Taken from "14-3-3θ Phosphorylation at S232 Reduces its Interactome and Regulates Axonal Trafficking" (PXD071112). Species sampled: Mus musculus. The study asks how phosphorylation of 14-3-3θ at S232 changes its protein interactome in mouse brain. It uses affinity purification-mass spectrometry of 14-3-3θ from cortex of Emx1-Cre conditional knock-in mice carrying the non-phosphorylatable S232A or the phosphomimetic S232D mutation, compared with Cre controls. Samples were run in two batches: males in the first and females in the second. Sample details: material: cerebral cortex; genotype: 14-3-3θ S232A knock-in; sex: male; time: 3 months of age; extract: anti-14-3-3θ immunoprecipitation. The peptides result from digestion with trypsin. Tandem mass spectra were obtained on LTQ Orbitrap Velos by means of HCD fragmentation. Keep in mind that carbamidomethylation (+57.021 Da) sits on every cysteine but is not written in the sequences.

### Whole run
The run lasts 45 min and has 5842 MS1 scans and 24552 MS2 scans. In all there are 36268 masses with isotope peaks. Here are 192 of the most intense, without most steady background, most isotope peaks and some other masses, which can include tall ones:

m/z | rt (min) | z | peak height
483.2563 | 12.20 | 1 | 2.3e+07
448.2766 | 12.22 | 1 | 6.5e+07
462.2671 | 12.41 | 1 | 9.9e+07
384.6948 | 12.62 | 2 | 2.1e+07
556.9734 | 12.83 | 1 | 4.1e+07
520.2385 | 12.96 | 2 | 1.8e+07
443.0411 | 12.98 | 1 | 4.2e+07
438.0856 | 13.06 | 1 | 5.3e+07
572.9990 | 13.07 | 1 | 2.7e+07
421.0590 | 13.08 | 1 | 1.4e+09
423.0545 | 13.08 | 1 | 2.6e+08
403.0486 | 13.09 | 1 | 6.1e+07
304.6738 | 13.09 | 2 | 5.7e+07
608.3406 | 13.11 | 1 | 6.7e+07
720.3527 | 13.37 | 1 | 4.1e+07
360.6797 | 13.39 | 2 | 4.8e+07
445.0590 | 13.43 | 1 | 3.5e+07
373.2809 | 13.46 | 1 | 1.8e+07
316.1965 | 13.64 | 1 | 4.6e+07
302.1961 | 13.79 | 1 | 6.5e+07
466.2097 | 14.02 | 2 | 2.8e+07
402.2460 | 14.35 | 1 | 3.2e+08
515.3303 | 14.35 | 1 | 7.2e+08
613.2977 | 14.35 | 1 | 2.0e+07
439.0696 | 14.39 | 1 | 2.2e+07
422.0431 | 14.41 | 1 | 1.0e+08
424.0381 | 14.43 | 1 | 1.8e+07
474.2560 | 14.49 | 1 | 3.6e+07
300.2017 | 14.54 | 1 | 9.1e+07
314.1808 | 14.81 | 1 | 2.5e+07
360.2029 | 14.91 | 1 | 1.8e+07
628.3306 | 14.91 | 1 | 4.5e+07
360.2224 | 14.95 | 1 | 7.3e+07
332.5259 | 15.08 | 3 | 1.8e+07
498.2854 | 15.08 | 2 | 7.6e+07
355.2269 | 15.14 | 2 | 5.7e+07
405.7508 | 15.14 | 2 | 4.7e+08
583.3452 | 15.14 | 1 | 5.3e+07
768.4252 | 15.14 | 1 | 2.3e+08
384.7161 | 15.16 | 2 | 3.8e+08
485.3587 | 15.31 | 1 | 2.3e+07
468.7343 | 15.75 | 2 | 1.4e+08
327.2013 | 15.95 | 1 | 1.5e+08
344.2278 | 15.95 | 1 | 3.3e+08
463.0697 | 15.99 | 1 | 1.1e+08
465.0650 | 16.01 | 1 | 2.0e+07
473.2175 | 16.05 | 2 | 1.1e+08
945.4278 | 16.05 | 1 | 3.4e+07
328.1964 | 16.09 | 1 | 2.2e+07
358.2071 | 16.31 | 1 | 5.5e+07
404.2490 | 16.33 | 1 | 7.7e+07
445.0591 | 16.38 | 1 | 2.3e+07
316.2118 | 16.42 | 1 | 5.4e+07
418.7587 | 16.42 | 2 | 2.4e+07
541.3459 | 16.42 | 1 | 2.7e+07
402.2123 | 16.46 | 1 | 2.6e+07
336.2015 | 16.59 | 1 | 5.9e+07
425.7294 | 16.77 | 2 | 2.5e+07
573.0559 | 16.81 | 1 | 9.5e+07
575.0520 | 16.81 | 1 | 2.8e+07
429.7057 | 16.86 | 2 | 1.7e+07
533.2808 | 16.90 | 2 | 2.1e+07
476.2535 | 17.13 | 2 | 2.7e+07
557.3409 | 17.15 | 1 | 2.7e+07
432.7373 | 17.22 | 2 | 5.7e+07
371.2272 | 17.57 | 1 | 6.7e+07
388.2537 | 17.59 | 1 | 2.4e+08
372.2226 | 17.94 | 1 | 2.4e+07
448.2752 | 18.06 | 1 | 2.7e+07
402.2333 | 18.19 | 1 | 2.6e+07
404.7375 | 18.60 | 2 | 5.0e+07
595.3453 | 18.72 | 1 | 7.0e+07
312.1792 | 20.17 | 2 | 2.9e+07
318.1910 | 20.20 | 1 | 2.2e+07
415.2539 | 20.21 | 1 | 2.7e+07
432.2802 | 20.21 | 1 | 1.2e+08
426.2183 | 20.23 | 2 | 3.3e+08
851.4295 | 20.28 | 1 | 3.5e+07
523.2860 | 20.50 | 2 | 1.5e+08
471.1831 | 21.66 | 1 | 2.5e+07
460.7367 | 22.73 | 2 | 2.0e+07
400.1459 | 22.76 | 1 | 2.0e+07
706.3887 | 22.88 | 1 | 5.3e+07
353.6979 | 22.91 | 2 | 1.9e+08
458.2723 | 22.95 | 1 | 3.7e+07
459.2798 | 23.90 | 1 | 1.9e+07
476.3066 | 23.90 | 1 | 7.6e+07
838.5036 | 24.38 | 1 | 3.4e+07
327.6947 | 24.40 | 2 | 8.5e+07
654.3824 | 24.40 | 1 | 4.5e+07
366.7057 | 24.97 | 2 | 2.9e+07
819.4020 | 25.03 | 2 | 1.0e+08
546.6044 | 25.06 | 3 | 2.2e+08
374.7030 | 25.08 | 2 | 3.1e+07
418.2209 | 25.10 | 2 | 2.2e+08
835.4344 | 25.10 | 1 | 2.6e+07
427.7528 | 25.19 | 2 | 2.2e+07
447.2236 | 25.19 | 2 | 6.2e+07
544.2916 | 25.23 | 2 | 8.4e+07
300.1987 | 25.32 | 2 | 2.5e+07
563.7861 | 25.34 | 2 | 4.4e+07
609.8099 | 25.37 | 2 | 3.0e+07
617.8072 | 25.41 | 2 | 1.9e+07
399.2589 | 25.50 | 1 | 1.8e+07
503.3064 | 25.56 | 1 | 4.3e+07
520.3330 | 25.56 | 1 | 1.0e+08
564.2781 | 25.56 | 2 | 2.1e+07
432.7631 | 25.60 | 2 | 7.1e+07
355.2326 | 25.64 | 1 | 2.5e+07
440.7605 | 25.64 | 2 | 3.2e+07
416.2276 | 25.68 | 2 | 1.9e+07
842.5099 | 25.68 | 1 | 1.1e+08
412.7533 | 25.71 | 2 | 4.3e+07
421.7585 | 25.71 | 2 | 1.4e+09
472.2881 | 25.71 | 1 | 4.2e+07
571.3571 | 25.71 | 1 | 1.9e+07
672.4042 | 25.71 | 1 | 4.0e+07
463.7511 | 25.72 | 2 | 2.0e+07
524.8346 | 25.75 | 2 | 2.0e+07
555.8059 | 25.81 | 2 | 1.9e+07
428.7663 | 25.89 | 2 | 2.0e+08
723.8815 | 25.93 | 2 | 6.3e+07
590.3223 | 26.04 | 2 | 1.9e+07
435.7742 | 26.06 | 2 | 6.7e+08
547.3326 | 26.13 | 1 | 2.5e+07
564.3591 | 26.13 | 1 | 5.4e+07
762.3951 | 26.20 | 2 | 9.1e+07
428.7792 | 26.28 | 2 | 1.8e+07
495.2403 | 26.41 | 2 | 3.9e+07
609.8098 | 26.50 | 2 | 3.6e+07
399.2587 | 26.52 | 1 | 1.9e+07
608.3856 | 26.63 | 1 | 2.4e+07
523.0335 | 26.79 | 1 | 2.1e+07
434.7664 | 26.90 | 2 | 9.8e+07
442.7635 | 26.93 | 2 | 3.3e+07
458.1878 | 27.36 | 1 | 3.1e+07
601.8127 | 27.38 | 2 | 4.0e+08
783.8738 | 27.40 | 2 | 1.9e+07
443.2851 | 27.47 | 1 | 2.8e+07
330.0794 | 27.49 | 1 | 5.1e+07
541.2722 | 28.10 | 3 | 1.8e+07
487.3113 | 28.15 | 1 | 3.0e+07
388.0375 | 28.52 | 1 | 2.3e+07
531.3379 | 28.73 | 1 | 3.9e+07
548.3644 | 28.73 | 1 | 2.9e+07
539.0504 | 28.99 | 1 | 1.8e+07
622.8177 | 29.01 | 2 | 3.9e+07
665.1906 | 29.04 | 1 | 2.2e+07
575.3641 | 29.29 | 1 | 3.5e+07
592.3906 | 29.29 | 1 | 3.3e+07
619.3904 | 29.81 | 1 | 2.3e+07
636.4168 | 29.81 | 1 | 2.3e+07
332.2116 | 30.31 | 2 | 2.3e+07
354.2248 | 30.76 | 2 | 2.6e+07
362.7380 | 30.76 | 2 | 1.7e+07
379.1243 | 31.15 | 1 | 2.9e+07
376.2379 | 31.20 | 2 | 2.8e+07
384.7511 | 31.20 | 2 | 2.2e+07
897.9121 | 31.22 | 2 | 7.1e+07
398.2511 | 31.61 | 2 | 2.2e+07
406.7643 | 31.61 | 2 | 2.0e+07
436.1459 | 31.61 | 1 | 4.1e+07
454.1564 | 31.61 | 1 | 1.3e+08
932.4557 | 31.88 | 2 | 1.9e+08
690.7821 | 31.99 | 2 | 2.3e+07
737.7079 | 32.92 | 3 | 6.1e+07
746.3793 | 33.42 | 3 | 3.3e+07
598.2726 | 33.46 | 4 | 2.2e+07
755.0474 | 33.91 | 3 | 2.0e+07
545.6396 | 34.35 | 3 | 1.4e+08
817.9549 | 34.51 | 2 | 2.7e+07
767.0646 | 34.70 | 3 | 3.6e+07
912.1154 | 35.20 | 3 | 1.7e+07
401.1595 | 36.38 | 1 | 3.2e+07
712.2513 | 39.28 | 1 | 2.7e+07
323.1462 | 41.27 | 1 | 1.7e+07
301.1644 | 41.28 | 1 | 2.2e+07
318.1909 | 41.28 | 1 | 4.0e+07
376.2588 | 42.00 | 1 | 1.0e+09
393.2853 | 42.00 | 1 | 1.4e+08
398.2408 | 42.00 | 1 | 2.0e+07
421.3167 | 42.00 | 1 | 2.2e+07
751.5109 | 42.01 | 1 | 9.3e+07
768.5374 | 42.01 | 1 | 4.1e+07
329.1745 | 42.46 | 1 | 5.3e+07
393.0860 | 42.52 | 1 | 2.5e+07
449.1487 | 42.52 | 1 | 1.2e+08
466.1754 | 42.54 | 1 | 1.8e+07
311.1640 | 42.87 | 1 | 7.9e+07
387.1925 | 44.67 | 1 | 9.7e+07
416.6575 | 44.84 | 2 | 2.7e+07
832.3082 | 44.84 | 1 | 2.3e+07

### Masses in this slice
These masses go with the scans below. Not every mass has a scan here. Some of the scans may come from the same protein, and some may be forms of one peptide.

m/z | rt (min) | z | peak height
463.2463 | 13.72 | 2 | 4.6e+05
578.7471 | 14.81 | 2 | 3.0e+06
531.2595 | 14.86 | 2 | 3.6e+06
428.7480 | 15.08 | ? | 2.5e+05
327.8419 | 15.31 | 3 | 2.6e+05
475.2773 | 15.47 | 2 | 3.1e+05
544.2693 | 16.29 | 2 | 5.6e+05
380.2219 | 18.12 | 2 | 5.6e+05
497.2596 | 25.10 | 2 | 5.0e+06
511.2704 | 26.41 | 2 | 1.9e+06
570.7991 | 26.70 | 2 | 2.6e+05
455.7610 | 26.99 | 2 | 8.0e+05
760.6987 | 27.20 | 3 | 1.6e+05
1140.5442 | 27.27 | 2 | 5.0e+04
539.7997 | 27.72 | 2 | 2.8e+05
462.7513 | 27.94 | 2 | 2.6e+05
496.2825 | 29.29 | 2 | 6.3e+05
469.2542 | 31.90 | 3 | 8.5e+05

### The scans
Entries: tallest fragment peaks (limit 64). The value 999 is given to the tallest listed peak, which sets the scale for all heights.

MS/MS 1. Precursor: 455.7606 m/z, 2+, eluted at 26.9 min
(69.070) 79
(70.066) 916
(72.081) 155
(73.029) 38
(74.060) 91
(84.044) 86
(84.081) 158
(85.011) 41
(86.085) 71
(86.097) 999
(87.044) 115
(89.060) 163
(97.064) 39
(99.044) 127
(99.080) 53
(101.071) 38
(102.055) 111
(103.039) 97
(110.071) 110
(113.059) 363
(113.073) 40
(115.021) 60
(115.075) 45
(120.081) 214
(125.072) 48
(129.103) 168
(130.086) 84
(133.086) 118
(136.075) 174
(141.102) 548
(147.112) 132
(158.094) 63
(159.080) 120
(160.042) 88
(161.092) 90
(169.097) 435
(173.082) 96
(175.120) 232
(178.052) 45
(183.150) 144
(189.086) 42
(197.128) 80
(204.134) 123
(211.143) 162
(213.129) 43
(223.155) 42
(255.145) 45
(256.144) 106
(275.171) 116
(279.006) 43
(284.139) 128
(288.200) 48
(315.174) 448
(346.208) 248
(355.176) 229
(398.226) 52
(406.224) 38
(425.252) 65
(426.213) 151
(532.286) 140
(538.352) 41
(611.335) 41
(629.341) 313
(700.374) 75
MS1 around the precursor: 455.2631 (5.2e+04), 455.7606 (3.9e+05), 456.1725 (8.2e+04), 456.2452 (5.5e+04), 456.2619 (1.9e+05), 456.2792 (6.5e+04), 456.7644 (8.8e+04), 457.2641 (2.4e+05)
Best hit: IPAPWAAGK (firm)
Protein: HECT domain E3 ubiquitin protein ligase 4 (Hectd4, E9Q2E4)
Assignments:
y1 147.11
y2 204.13
y3 275.17
y4 346.21
y5 532.29
y6 629.34
y6²⁺ 315.17
y7 700.37
b2 211.14
y1-H2O 129.10
y1-NH3 130.09
a2 183.15
internal-PA-CO 141.10
internal-PA 169.10
internal-PW-CO 256.14
internal-PW 284.14
internal-APW 355.18
internal-APWA 426.21
Imm-P 70.07
Imm-K-NH3 84.08
Imm-L/I 86.10

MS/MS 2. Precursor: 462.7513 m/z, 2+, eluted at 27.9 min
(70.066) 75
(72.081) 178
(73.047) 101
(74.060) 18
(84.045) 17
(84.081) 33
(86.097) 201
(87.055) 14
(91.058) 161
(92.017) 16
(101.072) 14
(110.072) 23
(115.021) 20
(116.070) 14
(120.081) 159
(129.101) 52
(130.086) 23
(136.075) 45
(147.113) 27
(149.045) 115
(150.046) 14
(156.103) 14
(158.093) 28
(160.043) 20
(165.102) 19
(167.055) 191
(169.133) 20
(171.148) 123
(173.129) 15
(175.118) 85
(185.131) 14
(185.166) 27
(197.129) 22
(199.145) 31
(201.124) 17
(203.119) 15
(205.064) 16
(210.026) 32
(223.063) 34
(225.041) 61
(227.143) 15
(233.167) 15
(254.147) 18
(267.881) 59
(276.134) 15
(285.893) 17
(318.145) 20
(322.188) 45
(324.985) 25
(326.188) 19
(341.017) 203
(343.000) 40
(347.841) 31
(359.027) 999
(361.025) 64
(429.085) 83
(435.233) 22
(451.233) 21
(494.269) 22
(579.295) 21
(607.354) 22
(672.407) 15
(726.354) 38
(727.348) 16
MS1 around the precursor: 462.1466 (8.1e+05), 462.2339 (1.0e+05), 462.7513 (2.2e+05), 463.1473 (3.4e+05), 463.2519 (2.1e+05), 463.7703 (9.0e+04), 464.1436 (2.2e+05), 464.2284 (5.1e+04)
Best hit: M[Oxidation]GIIATFR (tentative) / VVFQEFR (speculative)
Protein: Rapamycin-insensitive companion of mTOR (Rictor, Q6QI06), if the peptide is right
Assignments, assuming the first:
y1 175.12
y2 322.19
y4 494.27
y5 607.35
b2 205.06
b3 318.15
y1-NH3 158.09
b3-CH4SO 254.15
Imm-T 74.06
Imm-L/I 86.10
Imm-F 120.08

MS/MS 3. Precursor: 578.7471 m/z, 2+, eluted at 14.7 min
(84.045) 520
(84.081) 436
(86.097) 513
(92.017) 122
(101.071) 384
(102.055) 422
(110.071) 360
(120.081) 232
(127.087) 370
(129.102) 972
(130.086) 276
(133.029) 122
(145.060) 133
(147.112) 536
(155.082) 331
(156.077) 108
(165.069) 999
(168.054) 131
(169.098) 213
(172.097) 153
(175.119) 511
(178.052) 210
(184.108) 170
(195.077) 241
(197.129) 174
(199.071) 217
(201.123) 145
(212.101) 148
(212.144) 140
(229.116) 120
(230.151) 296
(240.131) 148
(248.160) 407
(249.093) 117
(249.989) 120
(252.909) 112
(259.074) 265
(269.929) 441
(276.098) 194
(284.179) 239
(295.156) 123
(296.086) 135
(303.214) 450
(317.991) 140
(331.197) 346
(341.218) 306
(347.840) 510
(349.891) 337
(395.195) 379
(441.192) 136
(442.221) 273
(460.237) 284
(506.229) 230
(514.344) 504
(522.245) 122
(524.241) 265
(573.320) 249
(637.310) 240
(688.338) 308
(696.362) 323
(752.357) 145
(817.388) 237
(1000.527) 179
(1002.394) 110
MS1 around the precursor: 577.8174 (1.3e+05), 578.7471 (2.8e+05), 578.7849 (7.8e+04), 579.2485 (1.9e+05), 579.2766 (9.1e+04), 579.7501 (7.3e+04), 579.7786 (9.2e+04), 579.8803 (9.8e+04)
Best hit: M[Oxidation]QEDIEM[Oxidation]TK (firm)
Protein: Excitatory amino acid transporter 2 (Slc1a2, P43006)
Assignments:
y1 147.11
y2 248.16
y3 395.20
y4 524.24
y5 637.31
y6 752.36
y7²⁺ 441.19
b2 276.10
y1-H2O 129.10
y1-NH3 130.09
y2-H2O 230.15
y3-CH4SO 331.20
y4-CH4SO 460.24
y4-H2O 506.23
y5-CH4SO 573.32
y7-CH4SO 817.39
b2-CH4SO 212.10
b2-NH3 259.07
Imm-E-H2O 84.05
Imm-K-NH3 84.08
Imm-L/I 86.10
Imm-Q 101.07
Imm-E 102.06

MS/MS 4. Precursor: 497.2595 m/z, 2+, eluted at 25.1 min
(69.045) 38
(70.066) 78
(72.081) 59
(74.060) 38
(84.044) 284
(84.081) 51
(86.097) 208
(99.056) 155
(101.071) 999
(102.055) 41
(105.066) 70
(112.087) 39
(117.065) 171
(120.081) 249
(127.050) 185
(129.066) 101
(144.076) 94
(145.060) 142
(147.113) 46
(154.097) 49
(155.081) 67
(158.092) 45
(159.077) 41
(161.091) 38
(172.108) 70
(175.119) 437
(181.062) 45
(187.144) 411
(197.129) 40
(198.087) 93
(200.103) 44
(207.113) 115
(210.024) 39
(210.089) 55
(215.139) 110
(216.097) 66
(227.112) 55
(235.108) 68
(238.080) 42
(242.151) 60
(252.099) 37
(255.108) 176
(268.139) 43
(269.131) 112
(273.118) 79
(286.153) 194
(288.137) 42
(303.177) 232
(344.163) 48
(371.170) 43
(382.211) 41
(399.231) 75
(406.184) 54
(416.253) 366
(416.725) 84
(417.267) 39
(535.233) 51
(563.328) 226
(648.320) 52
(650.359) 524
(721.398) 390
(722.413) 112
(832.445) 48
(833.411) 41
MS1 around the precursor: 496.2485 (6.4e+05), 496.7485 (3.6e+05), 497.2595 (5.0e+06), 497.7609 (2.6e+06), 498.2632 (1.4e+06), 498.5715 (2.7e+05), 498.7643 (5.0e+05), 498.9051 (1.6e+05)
Best hit: GSQASFLQR (firm)
Protein: Potassium/sodium hyperpolarization-activated cyclic nucleotide-gated channel 2 (Hcn2, O88703)
Assignments:
y1 175.12
y2 303.18
y4 563.33
y5 650.36
y6 721.40
b2 145.06
b3 273.12
y1-NH3 158.09
y2-NH3 286.15
y3-NH3 399.23
b2-H2O 127.05
b3-H2O 255.11
a2 117.07
internal-AS 159.08
internal-QA-CO 172.11
internal-SQ-H2O 198.09
internal-QA 200.10
internal-SF-CO 207.11
internal-SQ 216.10
internal-SF 235.11
internal-LQ 242.15
Imm-Q-NH3 84.04
Imm-L/I 86.10
Imm-Q 101.07
Imm-R-NH3 112.09
Imm-F 120.08

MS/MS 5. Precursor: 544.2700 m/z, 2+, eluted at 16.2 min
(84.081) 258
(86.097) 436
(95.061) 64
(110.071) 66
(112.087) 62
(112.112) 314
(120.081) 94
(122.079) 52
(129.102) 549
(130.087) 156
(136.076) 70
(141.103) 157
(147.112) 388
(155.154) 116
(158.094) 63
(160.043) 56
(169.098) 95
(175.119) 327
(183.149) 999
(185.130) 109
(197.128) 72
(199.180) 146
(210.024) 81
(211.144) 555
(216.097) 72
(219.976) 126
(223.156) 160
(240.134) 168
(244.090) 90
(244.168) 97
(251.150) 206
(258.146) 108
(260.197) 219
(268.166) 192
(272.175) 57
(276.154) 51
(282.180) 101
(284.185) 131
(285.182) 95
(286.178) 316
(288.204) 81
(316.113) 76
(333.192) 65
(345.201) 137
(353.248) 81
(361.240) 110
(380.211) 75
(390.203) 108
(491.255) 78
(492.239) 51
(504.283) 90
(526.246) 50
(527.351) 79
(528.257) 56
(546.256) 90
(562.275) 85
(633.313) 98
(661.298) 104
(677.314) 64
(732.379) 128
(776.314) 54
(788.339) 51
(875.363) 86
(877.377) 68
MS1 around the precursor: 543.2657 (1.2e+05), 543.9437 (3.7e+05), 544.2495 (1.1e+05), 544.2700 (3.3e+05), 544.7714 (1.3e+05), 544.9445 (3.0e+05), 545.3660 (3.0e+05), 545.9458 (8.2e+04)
Best hit: [Delta:H(2)C(2)]-LAAEDATNEK (good)
Protein: Neurofilament light polypeptide (Nefl, P08551)
Assignments:
y1 147.11
y2 276.15
y3 390.20
y4 491.26
y5 562.28
y6 677.31
y8 877.38
b2 211.14
b3 282.18
b5 526.25
y1-H2O 129.10
y1-NH3 130.09
y2-H2O 258.15
y7-H2O 788.34
a1 112.11
a2 183.15
internal-AED 316.11
Imm-K-NH3 84.08
Imm-L/I 86.10

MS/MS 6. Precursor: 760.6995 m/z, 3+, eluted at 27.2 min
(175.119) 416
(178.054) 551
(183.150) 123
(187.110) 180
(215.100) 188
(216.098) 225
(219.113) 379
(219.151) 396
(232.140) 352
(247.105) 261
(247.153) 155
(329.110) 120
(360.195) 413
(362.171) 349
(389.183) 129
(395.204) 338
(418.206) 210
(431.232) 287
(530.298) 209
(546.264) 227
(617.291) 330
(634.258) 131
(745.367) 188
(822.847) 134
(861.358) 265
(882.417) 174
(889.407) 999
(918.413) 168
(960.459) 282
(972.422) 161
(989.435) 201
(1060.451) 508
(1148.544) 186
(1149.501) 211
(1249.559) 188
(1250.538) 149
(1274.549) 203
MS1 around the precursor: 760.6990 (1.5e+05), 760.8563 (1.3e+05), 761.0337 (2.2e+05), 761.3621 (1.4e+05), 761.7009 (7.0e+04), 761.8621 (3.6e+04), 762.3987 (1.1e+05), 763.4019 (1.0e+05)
Best hit: M[Oxidation]VLAVSDGELTSTAGSQAQGEGR (firm)
Protein: Regulator of G-protein signaling 14 (Rgs14, P97492)
Assignments:
y1 175.12
y2 232.14
y4 418.21
y5 546.26
y6 617.29
y7 745.37
y9 889.41
y10 960.46
y12 1148.54
y13 1249.56
b3 360.20
b4 431.23
b5 530.30
b9 918.41
a2 219.11
internal-SQ 216.10

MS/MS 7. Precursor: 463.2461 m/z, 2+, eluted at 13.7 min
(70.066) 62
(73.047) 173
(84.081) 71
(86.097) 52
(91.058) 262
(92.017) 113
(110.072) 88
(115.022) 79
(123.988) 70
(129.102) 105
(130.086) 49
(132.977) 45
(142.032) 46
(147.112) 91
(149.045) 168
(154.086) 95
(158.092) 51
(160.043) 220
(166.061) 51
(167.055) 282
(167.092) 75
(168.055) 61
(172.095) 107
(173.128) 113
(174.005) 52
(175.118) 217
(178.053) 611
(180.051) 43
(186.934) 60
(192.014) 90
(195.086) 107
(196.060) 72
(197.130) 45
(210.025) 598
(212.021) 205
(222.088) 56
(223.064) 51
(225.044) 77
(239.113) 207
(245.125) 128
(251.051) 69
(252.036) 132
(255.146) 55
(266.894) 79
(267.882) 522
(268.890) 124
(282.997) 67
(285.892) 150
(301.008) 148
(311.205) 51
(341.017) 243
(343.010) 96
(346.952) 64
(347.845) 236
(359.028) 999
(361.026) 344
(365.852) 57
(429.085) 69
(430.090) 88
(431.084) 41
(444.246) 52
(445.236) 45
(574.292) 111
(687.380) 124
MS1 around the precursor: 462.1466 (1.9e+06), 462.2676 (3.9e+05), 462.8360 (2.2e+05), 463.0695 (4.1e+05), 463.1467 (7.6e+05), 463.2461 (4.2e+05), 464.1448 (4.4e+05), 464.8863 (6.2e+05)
Best hit: THLSQSPR (good)
Protein: Kinase suppressor of Ras 2 (Ksr2, Q3UVC0)
Assignments:
y1 175.12
y5 574.29
y6 687.38
b2 239.11
y1-NH3 158.09
y2-NH3 255.15
Imm-P 70.07
Imm-L/I 86.10
Imm-H 110.07

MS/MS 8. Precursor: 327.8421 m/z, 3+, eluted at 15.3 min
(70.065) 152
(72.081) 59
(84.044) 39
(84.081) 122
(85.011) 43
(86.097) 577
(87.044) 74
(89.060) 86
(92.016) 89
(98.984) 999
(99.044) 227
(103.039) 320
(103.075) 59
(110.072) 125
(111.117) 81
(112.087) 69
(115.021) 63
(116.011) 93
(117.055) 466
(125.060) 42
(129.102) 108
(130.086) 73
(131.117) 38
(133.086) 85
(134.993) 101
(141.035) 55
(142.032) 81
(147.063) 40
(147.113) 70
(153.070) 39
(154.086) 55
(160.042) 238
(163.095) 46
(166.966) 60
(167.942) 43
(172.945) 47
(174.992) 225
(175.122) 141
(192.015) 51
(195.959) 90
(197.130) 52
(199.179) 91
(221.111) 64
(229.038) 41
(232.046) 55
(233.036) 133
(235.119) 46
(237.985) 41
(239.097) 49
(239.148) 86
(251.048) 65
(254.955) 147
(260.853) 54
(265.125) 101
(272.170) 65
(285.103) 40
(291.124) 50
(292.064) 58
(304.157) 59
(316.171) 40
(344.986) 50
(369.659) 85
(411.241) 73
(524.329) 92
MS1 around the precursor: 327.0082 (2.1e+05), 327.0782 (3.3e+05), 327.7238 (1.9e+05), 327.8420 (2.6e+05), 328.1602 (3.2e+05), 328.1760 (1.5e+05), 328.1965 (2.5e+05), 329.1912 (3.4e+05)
Best hit: LLQDAHER (fair)
Protein: Microtubule-associated serine/threonine-protein kinase 3 (Mast3, Q3U214) (or a close relative), if the peptide is right
Assignments:
y1 175.12
y2 304.16
y3²⁺ 221.11
y6-NH3²⁺ 369.66
a2 199.18
Imm-E-H2O 84.04
Imm-L/I 86.10
Imm-H 110.07
Imm-R-NH3 112.09

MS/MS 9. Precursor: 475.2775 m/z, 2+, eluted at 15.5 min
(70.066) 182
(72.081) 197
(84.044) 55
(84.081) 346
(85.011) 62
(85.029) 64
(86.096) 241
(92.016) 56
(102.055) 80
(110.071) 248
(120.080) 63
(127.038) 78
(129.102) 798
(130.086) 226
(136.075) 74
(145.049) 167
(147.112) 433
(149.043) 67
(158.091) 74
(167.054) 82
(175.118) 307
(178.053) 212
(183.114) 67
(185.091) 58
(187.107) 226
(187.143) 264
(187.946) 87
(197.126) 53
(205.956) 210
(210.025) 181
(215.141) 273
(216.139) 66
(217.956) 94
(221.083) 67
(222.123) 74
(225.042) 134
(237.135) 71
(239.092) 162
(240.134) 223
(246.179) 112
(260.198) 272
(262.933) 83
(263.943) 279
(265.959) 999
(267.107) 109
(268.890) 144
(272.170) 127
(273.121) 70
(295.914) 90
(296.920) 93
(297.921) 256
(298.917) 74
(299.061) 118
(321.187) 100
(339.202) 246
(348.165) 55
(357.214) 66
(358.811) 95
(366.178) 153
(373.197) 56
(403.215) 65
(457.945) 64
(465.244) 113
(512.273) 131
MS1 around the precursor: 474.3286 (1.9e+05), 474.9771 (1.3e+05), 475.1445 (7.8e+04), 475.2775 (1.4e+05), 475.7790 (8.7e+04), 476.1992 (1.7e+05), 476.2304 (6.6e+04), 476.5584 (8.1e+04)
Best hit: [Gln->pyro-Glu]-QKVVHEVK (firm)
Protein: Protein kinase C gamma type (Prkcg, P63318)
Assignments:
y1 147.11
y2 246.18
y4 512.27
b2 240.13
b3 339.20
y1-H2O 129.10
y1-NH3 130.09
y3-H2O 357.21
b2-H2O 222.12
b3-H2O 321.19
a1 84.04
internal-VHE-H2O 348.17
internal-VHE 366.18
internal-VVHE 465.24
Imm-V 72.08
Imm-K-NH3 84.08
Imm-E 102.06
Imm-H 110.07

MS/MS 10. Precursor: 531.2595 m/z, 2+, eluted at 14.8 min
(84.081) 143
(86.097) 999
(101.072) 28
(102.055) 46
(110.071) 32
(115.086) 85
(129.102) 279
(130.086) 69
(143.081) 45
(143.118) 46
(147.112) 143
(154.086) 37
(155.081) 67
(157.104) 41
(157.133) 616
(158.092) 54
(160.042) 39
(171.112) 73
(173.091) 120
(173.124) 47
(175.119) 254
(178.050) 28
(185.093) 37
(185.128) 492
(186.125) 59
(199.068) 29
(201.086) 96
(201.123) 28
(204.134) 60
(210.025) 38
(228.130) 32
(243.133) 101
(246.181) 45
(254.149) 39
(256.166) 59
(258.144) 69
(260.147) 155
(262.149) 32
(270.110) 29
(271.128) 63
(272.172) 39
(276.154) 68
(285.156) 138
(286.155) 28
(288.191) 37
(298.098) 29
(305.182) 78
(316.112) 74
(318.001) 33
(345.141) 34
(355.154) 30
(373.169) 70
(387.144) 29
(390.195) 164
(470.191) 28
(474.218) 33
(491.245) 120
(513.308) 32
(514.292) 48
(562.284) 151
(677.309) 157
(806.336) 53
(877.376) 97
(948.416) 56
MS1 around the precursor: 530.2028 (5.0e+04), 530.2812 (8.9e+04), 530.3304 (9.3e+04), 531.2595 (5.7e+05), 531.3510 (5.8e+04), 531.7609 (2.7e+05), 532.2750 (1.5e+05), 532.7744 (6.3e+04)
Against scan 5, this peptide measures about 26.02 Da lighter. The peaks in common include that scan's y1, y2, y3, y4, y5, y6 and y8. Moved by the same mass: scan 5's b2 to 185.13, b3 to 256.17.
Best hit: LAAEDATNEK (firm)
Protein: Neurofilament light polypeptide (Nefl, P08551)
Assignments:
y1 147.11
y2 276.15
y3 390.20
y4 491.25
y5 562.28
y6 677.31
y8 877.38
y9 948.42
b2 185.13
b3 256.17
y1-H2O 129.10
y1-NH3 130.09
y2-H2O 258.14
y3-NH3 373.17
y4-NH3 474.22
a2 157.13
internal-AA-CO 115.09
internal-AA 143.08
internal-AT-H2O 155.08
internal-AT 173.09
internal-AE 201.09
internal-AED 316.11
internal-TNE 345.14
Imm-K-NH3 84.08
Imm-L/I 86.10
Imm-E 102.06

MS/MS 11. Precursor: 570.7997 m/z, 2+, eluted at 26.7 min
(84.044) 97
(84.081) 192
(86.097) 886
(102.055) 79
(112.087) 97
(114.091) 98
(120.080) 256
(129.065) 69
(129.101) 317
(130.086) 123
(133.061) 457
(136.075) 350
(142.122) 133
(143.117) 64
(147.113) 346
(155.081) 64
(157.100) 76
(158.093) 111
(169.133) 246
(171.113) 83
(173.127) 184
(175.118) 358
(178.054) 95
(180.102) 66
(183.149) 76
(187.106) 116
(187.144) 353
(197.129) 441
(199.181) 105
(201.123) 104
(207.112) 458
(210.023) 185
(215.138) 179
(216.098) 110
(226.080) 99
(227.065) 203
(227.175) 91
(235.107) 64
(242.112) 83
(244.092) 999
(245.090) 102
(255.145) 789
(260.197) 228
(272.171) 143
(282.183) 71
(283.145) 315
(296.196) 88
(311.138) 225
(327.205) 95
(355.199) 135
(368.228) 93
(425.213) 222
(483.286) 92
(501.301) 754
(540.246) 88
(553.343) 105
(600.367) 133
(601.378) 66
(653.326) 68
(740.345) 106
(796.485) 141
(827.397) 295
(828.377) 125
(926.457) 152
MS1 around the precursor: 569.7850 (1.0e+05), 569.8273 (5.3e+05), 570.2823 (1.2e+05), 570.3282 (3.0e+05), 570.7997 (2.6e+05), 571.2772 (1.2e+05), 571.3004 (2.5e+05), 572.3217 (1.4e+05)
Best hit: LTVSSLDYSR (firm)
Protein: Rapamycin-insensitive companion of mTOR (Rictor, Q6QI06)
Assignments:
y1 175.12
y3 425.21
y4 540.25
y5 653.33
y6 740.35
y7 827.40
y8 926.46
b2 215.14
y1-NH3 158.09
b2-H2O 197.13
b3-H2O 296.20
a2 187.14
Imm-L/I 86.10
Imm-R-NH3 112.09
Imm-Y 136.08

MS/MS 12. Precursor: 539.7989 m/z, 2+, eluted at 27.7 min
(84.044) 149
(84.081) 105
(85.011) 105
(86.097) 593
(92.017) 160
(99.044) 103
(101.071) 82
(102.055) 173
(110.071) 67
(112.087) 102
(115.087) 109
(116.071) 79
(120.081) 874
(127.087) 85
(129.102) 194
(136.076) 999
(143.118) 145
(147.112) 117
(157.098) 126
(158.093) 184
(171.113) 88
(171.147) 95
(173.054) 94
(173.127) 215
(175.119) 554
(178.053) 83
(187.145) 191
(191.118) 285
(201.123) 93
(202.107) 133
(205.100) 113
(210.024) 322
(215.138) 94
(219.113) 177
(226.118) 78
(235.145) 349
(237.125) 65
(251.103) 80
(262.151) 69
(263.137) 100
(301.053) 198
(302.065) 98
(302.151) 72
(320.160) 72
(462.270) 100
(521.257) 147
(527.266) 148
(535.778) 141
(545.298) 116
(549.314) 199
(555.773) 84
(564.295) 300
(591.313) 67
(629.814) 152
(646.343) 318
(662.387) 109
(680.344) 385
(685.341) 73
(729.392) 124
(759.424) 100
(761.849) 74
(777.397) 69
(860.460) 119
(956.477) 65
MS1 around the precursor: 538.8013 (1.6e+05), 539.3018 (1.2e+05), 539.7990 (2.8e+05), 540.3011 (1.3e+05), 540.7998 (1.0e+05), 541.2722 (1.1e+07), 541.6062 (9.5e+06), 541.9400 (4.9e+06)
Best hit: FATLTLQER (firm)
Protein: Dystrophia myotonica WD repeat-containing protein (Dmwd, Q08274)
Assignments:
y1 175.12
y4 545.30
y5 646.34
y6 759.42
b2 219.11
b3 320.16
y1-NH3 158.09
b3-H2O 302.15
a2 191.12
Imm-E-H2O 84.04
Imm-L/I 86.10
Imm-Q 101.07
Imm-E 102.06
Imm-R-NH3 112.09
Imm-F 120.08

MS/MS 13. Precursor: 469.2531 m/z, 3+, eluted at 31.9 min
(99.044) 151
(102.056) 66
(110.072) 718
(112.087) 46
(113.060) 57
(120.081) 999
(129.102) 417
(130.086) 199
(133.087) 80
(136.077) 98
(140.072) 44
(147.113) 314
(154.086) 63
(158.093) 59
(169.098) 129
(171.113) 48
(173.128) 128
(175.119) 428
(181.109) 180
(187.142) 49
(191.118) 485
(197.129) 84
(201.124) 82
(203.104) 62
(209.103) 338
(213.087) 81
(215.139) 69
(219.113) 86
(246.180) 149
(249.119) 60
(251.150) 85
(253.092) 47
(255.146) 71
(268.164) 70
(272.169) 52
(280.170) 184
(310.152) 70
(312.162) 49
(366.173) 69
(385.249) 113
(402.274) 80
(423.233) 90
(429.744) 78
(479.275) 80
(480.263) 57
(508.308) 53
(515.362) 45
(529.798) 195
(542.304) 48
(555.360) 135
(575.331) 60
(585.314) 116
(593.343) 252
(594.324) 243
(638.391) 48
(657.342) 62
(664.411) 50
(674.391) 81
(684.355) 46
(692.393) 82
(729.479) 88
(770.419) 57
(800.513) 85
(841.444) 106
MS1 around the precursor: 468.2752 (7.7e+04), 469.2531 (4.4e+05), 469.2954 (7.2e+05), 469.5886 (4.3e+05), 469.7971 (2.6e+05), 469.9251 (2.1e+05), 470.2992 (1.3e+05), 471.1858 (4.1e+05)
Best hit: AFETVAIDRLDR (fair) / AFETVALDRLDR (speculative)
Protein: Potassium/sodium hyperpolarization-activated cyclic nucleotide-gated channel 2 (Hcn2, O88703) (or a close relative)
Assignments, assuming the first:
y1 175.12
y4²⁺ 280.17
y7²⁺ 429.74
y8²⁺ 479.28
y9²⁺ 529.80
y10²⁺ 594.32
b2 219.11
y1-NH3 158.09
y4-NH3 542.30
y6-NH3 770.42
y10-H2O²⁺ 585.31
a2 191.12
Imm-E 102.06
Imm-R-NH3 112.09
Imm-F 120.08
Likely co-fragmented peptide: HATLLGVVK (2+, m/z 469.29): y1 147.11, b2 209.10, y2 246.18, b3 310.15, y4 402.27, b4 423.23, b6 593.34

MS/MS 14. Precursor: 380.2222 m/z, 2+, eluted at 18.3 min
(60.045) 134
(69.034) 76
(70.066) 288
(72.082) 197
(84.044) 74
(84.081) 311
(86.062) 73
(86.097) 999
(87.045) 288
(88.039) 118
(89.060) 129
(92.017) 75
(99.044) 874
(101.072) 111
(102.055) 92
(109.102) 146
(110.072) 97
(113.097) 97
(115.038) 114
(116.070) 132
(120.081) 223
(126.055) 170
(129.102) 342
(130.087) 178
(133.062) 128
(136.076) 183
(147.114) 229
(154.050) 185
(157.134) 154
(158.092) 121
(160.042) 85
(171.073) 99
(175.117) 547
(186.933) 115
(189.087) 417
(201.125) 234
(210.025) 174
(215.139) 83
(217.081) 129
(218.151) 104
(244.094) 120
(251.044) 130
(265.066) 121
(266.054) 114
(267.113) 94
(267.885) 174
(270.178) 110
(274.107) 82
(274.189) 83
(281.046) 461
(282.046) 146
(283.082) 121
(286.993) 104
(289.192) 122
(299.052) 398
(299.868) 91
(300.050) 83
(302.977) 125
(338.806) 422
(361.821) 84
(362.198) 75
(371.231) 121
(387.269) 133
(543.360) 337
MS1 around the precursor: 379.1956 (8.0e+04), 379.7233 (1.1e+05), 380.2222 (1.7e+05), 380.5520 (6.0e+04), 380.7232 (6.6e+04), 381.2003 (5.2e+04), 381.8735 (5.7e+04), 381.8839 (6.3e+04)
Best hit: SEGVLVR (good)
Protein: HECT domain E3 ubiquitin protein ligase 4 (Hectd4, E9Q2E4)
Assignments:
y1 175.12
y2 274.19
y3 387.27
y5 543.36
b2 217.08
b3 274.11
y1-NH3 158.09
a1 60.05
a2 189.09
internal-GVL 270.18
Imm-V 72.08
Imm-E-H2O 84.04
Imm-L/I 86.10
Imm-E 102.06

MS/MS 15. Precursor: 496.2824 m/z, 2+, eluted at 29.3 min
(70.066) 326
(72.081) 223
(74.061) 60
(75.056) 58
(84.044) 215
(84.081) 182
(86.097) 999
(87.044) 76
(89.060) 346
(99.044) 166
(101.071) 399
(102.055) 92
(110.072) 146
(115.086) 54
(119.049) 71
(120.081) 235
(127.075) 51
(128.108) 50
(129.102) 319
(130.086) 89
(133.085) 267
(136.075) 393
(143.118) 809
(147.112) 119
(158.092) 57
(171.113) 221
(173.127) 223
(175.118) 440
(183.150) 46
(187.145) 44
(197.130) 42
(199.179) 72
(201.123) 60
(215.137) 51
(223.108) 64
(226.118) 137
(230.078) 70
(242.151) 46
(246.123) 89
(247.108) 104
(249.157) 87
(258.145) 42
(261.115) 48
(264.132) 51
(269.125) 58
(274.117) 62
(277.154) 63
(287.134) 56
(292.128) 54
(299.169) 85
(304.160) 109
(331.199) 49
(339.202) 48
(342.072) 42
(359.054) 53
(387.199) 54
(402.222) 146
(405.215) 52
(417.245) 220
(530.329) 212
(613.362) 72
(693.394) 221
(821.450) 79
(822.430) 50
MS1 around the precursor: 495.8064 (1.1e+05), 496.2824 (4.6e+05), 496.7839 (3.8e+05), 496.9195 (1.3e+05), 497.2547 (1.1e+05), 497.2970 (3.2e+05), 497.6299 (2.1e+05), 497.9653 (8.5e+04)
Best hit: GIQYLIER (firm)
Protein: IQ motif and SEC7 domain-containing protein 1 (Iqsec1, Q8R0S2) (or a close relative)
Assignments:
y1 175.12
y2 304.16
y3 417.25
y4 530.33
y5 693.39
y6 821.45
b2 171.11
b3 299.17
y1-NH3 158.09
y2-NH3 287.13
y6-H2O²⁺ 402.22
a2 143.12
internal-IQ 242.15
internal-YL-CO 249.16
internal-QY-CO 264.13
internal-YL 277.15
internal-QY 292.13
internal-IQY 405.22
Imm-E-H2O 84.04
Imm-L/I 86.10
Imm-Q 101.07
Imm-E 102.06
Imm-Y 136.08

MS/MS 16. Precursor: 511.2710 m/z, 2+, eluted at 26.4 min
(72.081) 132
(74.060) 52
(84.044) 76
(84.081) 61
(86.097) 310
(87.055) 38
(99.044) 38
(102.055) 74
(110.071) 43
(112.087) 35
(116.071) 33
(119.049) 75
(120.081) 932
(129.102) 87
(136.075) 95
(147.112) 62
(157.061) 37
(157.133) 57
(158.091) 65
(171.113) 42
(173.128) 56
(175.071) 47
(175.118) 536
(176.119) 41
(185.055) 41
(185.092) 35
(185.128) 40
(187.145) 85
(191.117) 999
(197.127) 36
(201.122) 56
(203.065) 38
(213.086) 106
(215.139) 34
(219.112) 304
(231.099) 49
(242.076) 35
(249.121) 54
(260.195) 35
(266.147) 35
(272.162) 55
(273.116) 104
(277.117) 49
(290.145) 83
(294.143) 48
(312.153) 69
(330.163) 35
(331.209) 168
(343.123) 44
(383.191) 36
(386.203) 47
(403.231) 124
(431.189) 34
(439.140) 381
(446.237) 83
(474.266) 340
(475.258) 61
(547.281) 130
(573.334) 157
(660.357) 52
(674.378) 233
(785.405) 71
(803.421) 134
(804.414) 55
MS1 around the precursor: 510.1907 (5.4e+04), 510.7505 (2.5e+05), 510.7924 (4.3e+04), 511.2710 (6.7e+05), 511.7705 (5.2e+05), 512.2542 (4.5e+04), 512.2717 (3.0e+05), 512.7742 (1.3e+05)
Best hit: AFETVAIDR (fair) / AFETVALDR (speculative)
Protein: Potassium/sodium hyperpolarization-activated cyclic nucleotide-gated channel 2 (Hcn2, O88703) (or a close relative)
Assignments, assuming the first:
y1 175.12
y2 290.15
y3 403.23
y4 474.27
y5 573.33
y6 674.38
y7 803.42
b2 219.11
y1-NH3 158.09
y2-NH3 273.12
y3-NH3 386.20
y7-H2O 785.41
b4-H2O 431.19
a2 191.12
internal-AI-CO 157.13
internal-VA 171.11
internal-TV-CO 173.13
internal-AI 185.13
internal-TV 201.12
internal-ET-H2O 213.09
internal-ET 231.10
internal-FE-CO 249.12
internal-TVA 272.16
internal-FE 277.12
internal-ETV-H2O 312.15
internal-ETV 330.16
Imm-V 72.08
Imm-T 74.06
Imm-E-H2O 84.04
Imm-L/I 86.10
Imm-E 102.06
Imm-R-NH3 112.09
Imm-F 120.08
y1 13C 176.12

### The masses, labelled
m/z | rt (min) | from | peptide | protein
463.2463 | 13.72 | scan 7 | THLSQSPR | Ksr2
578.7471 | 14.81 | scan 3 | M[Oxidation]QEDIEM[Oxidation]TK | Slc1a2
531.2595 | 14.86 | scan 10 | LAAEDATNEK | Nefl
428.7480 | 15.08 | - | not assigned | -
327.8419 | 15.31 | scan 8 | LLQDAHER (uncertain) | Mast3 (or a close relative), if the peptide is right
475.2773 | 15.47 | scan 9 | [Gln->pyro-Glu]-QKVVHEVK | Prkcg
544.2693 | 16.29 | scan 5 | [Delta:H(2)C(2)]-LAAEDATNEK | Nefl
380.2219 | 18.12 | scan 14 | SEGVLVR | Hectd4
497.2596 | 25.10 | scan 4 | GSQASFLQR | Hcn2
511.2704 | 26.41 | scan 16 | AFETVAIDR (I or L uncertain) | Hcn2 (or a close relative)
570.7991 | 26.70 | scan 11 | LTVSSLDYSR | Rictor
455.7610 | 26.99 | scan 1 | IPAPWAAGK | Hectd4
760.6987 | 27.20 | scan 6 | M[Oxidation]VLAVSDGELTSTAGSQAQGEGR | Rgs14
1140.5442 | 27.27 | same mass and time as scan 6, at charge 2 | M[Oxidation]VLAVSDGELTSTAGSQAQGEGR | Rgs14
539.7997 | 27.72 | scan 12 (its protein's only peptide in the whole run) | FATLTLQER | Dmwd (rests on one peptide)
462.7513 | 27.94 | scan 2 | M[Oxidation]GIIATFR (uncertain) | Rictor, if the peptide is right
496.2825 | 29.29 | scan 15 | GIQYLIER | Iqsec1 (or a close relative)
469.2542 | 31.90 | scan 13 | AFETVAIDRLDR (I or L uncertain) | Hcn2 (or a close relative)

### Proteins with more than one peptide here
- Scans 1 and 14: 2 peptides of HECT domain E3 ubiquitin protein ligase 4 (Hectd4, E9Q2E4). These scans cover residues 1060-1068 and 2816-2822 of its 4418 residues.
- Scans 4, 13 and 16: 3 peptides of Potassium/sodium hyperpolarization-activated cyclic nucleotide-gated channel 2 (Hcn2, O88703). These scans cover residues 130-138 and 624-635 of its 863 residues. 2 of the peptides could also come from a close relative.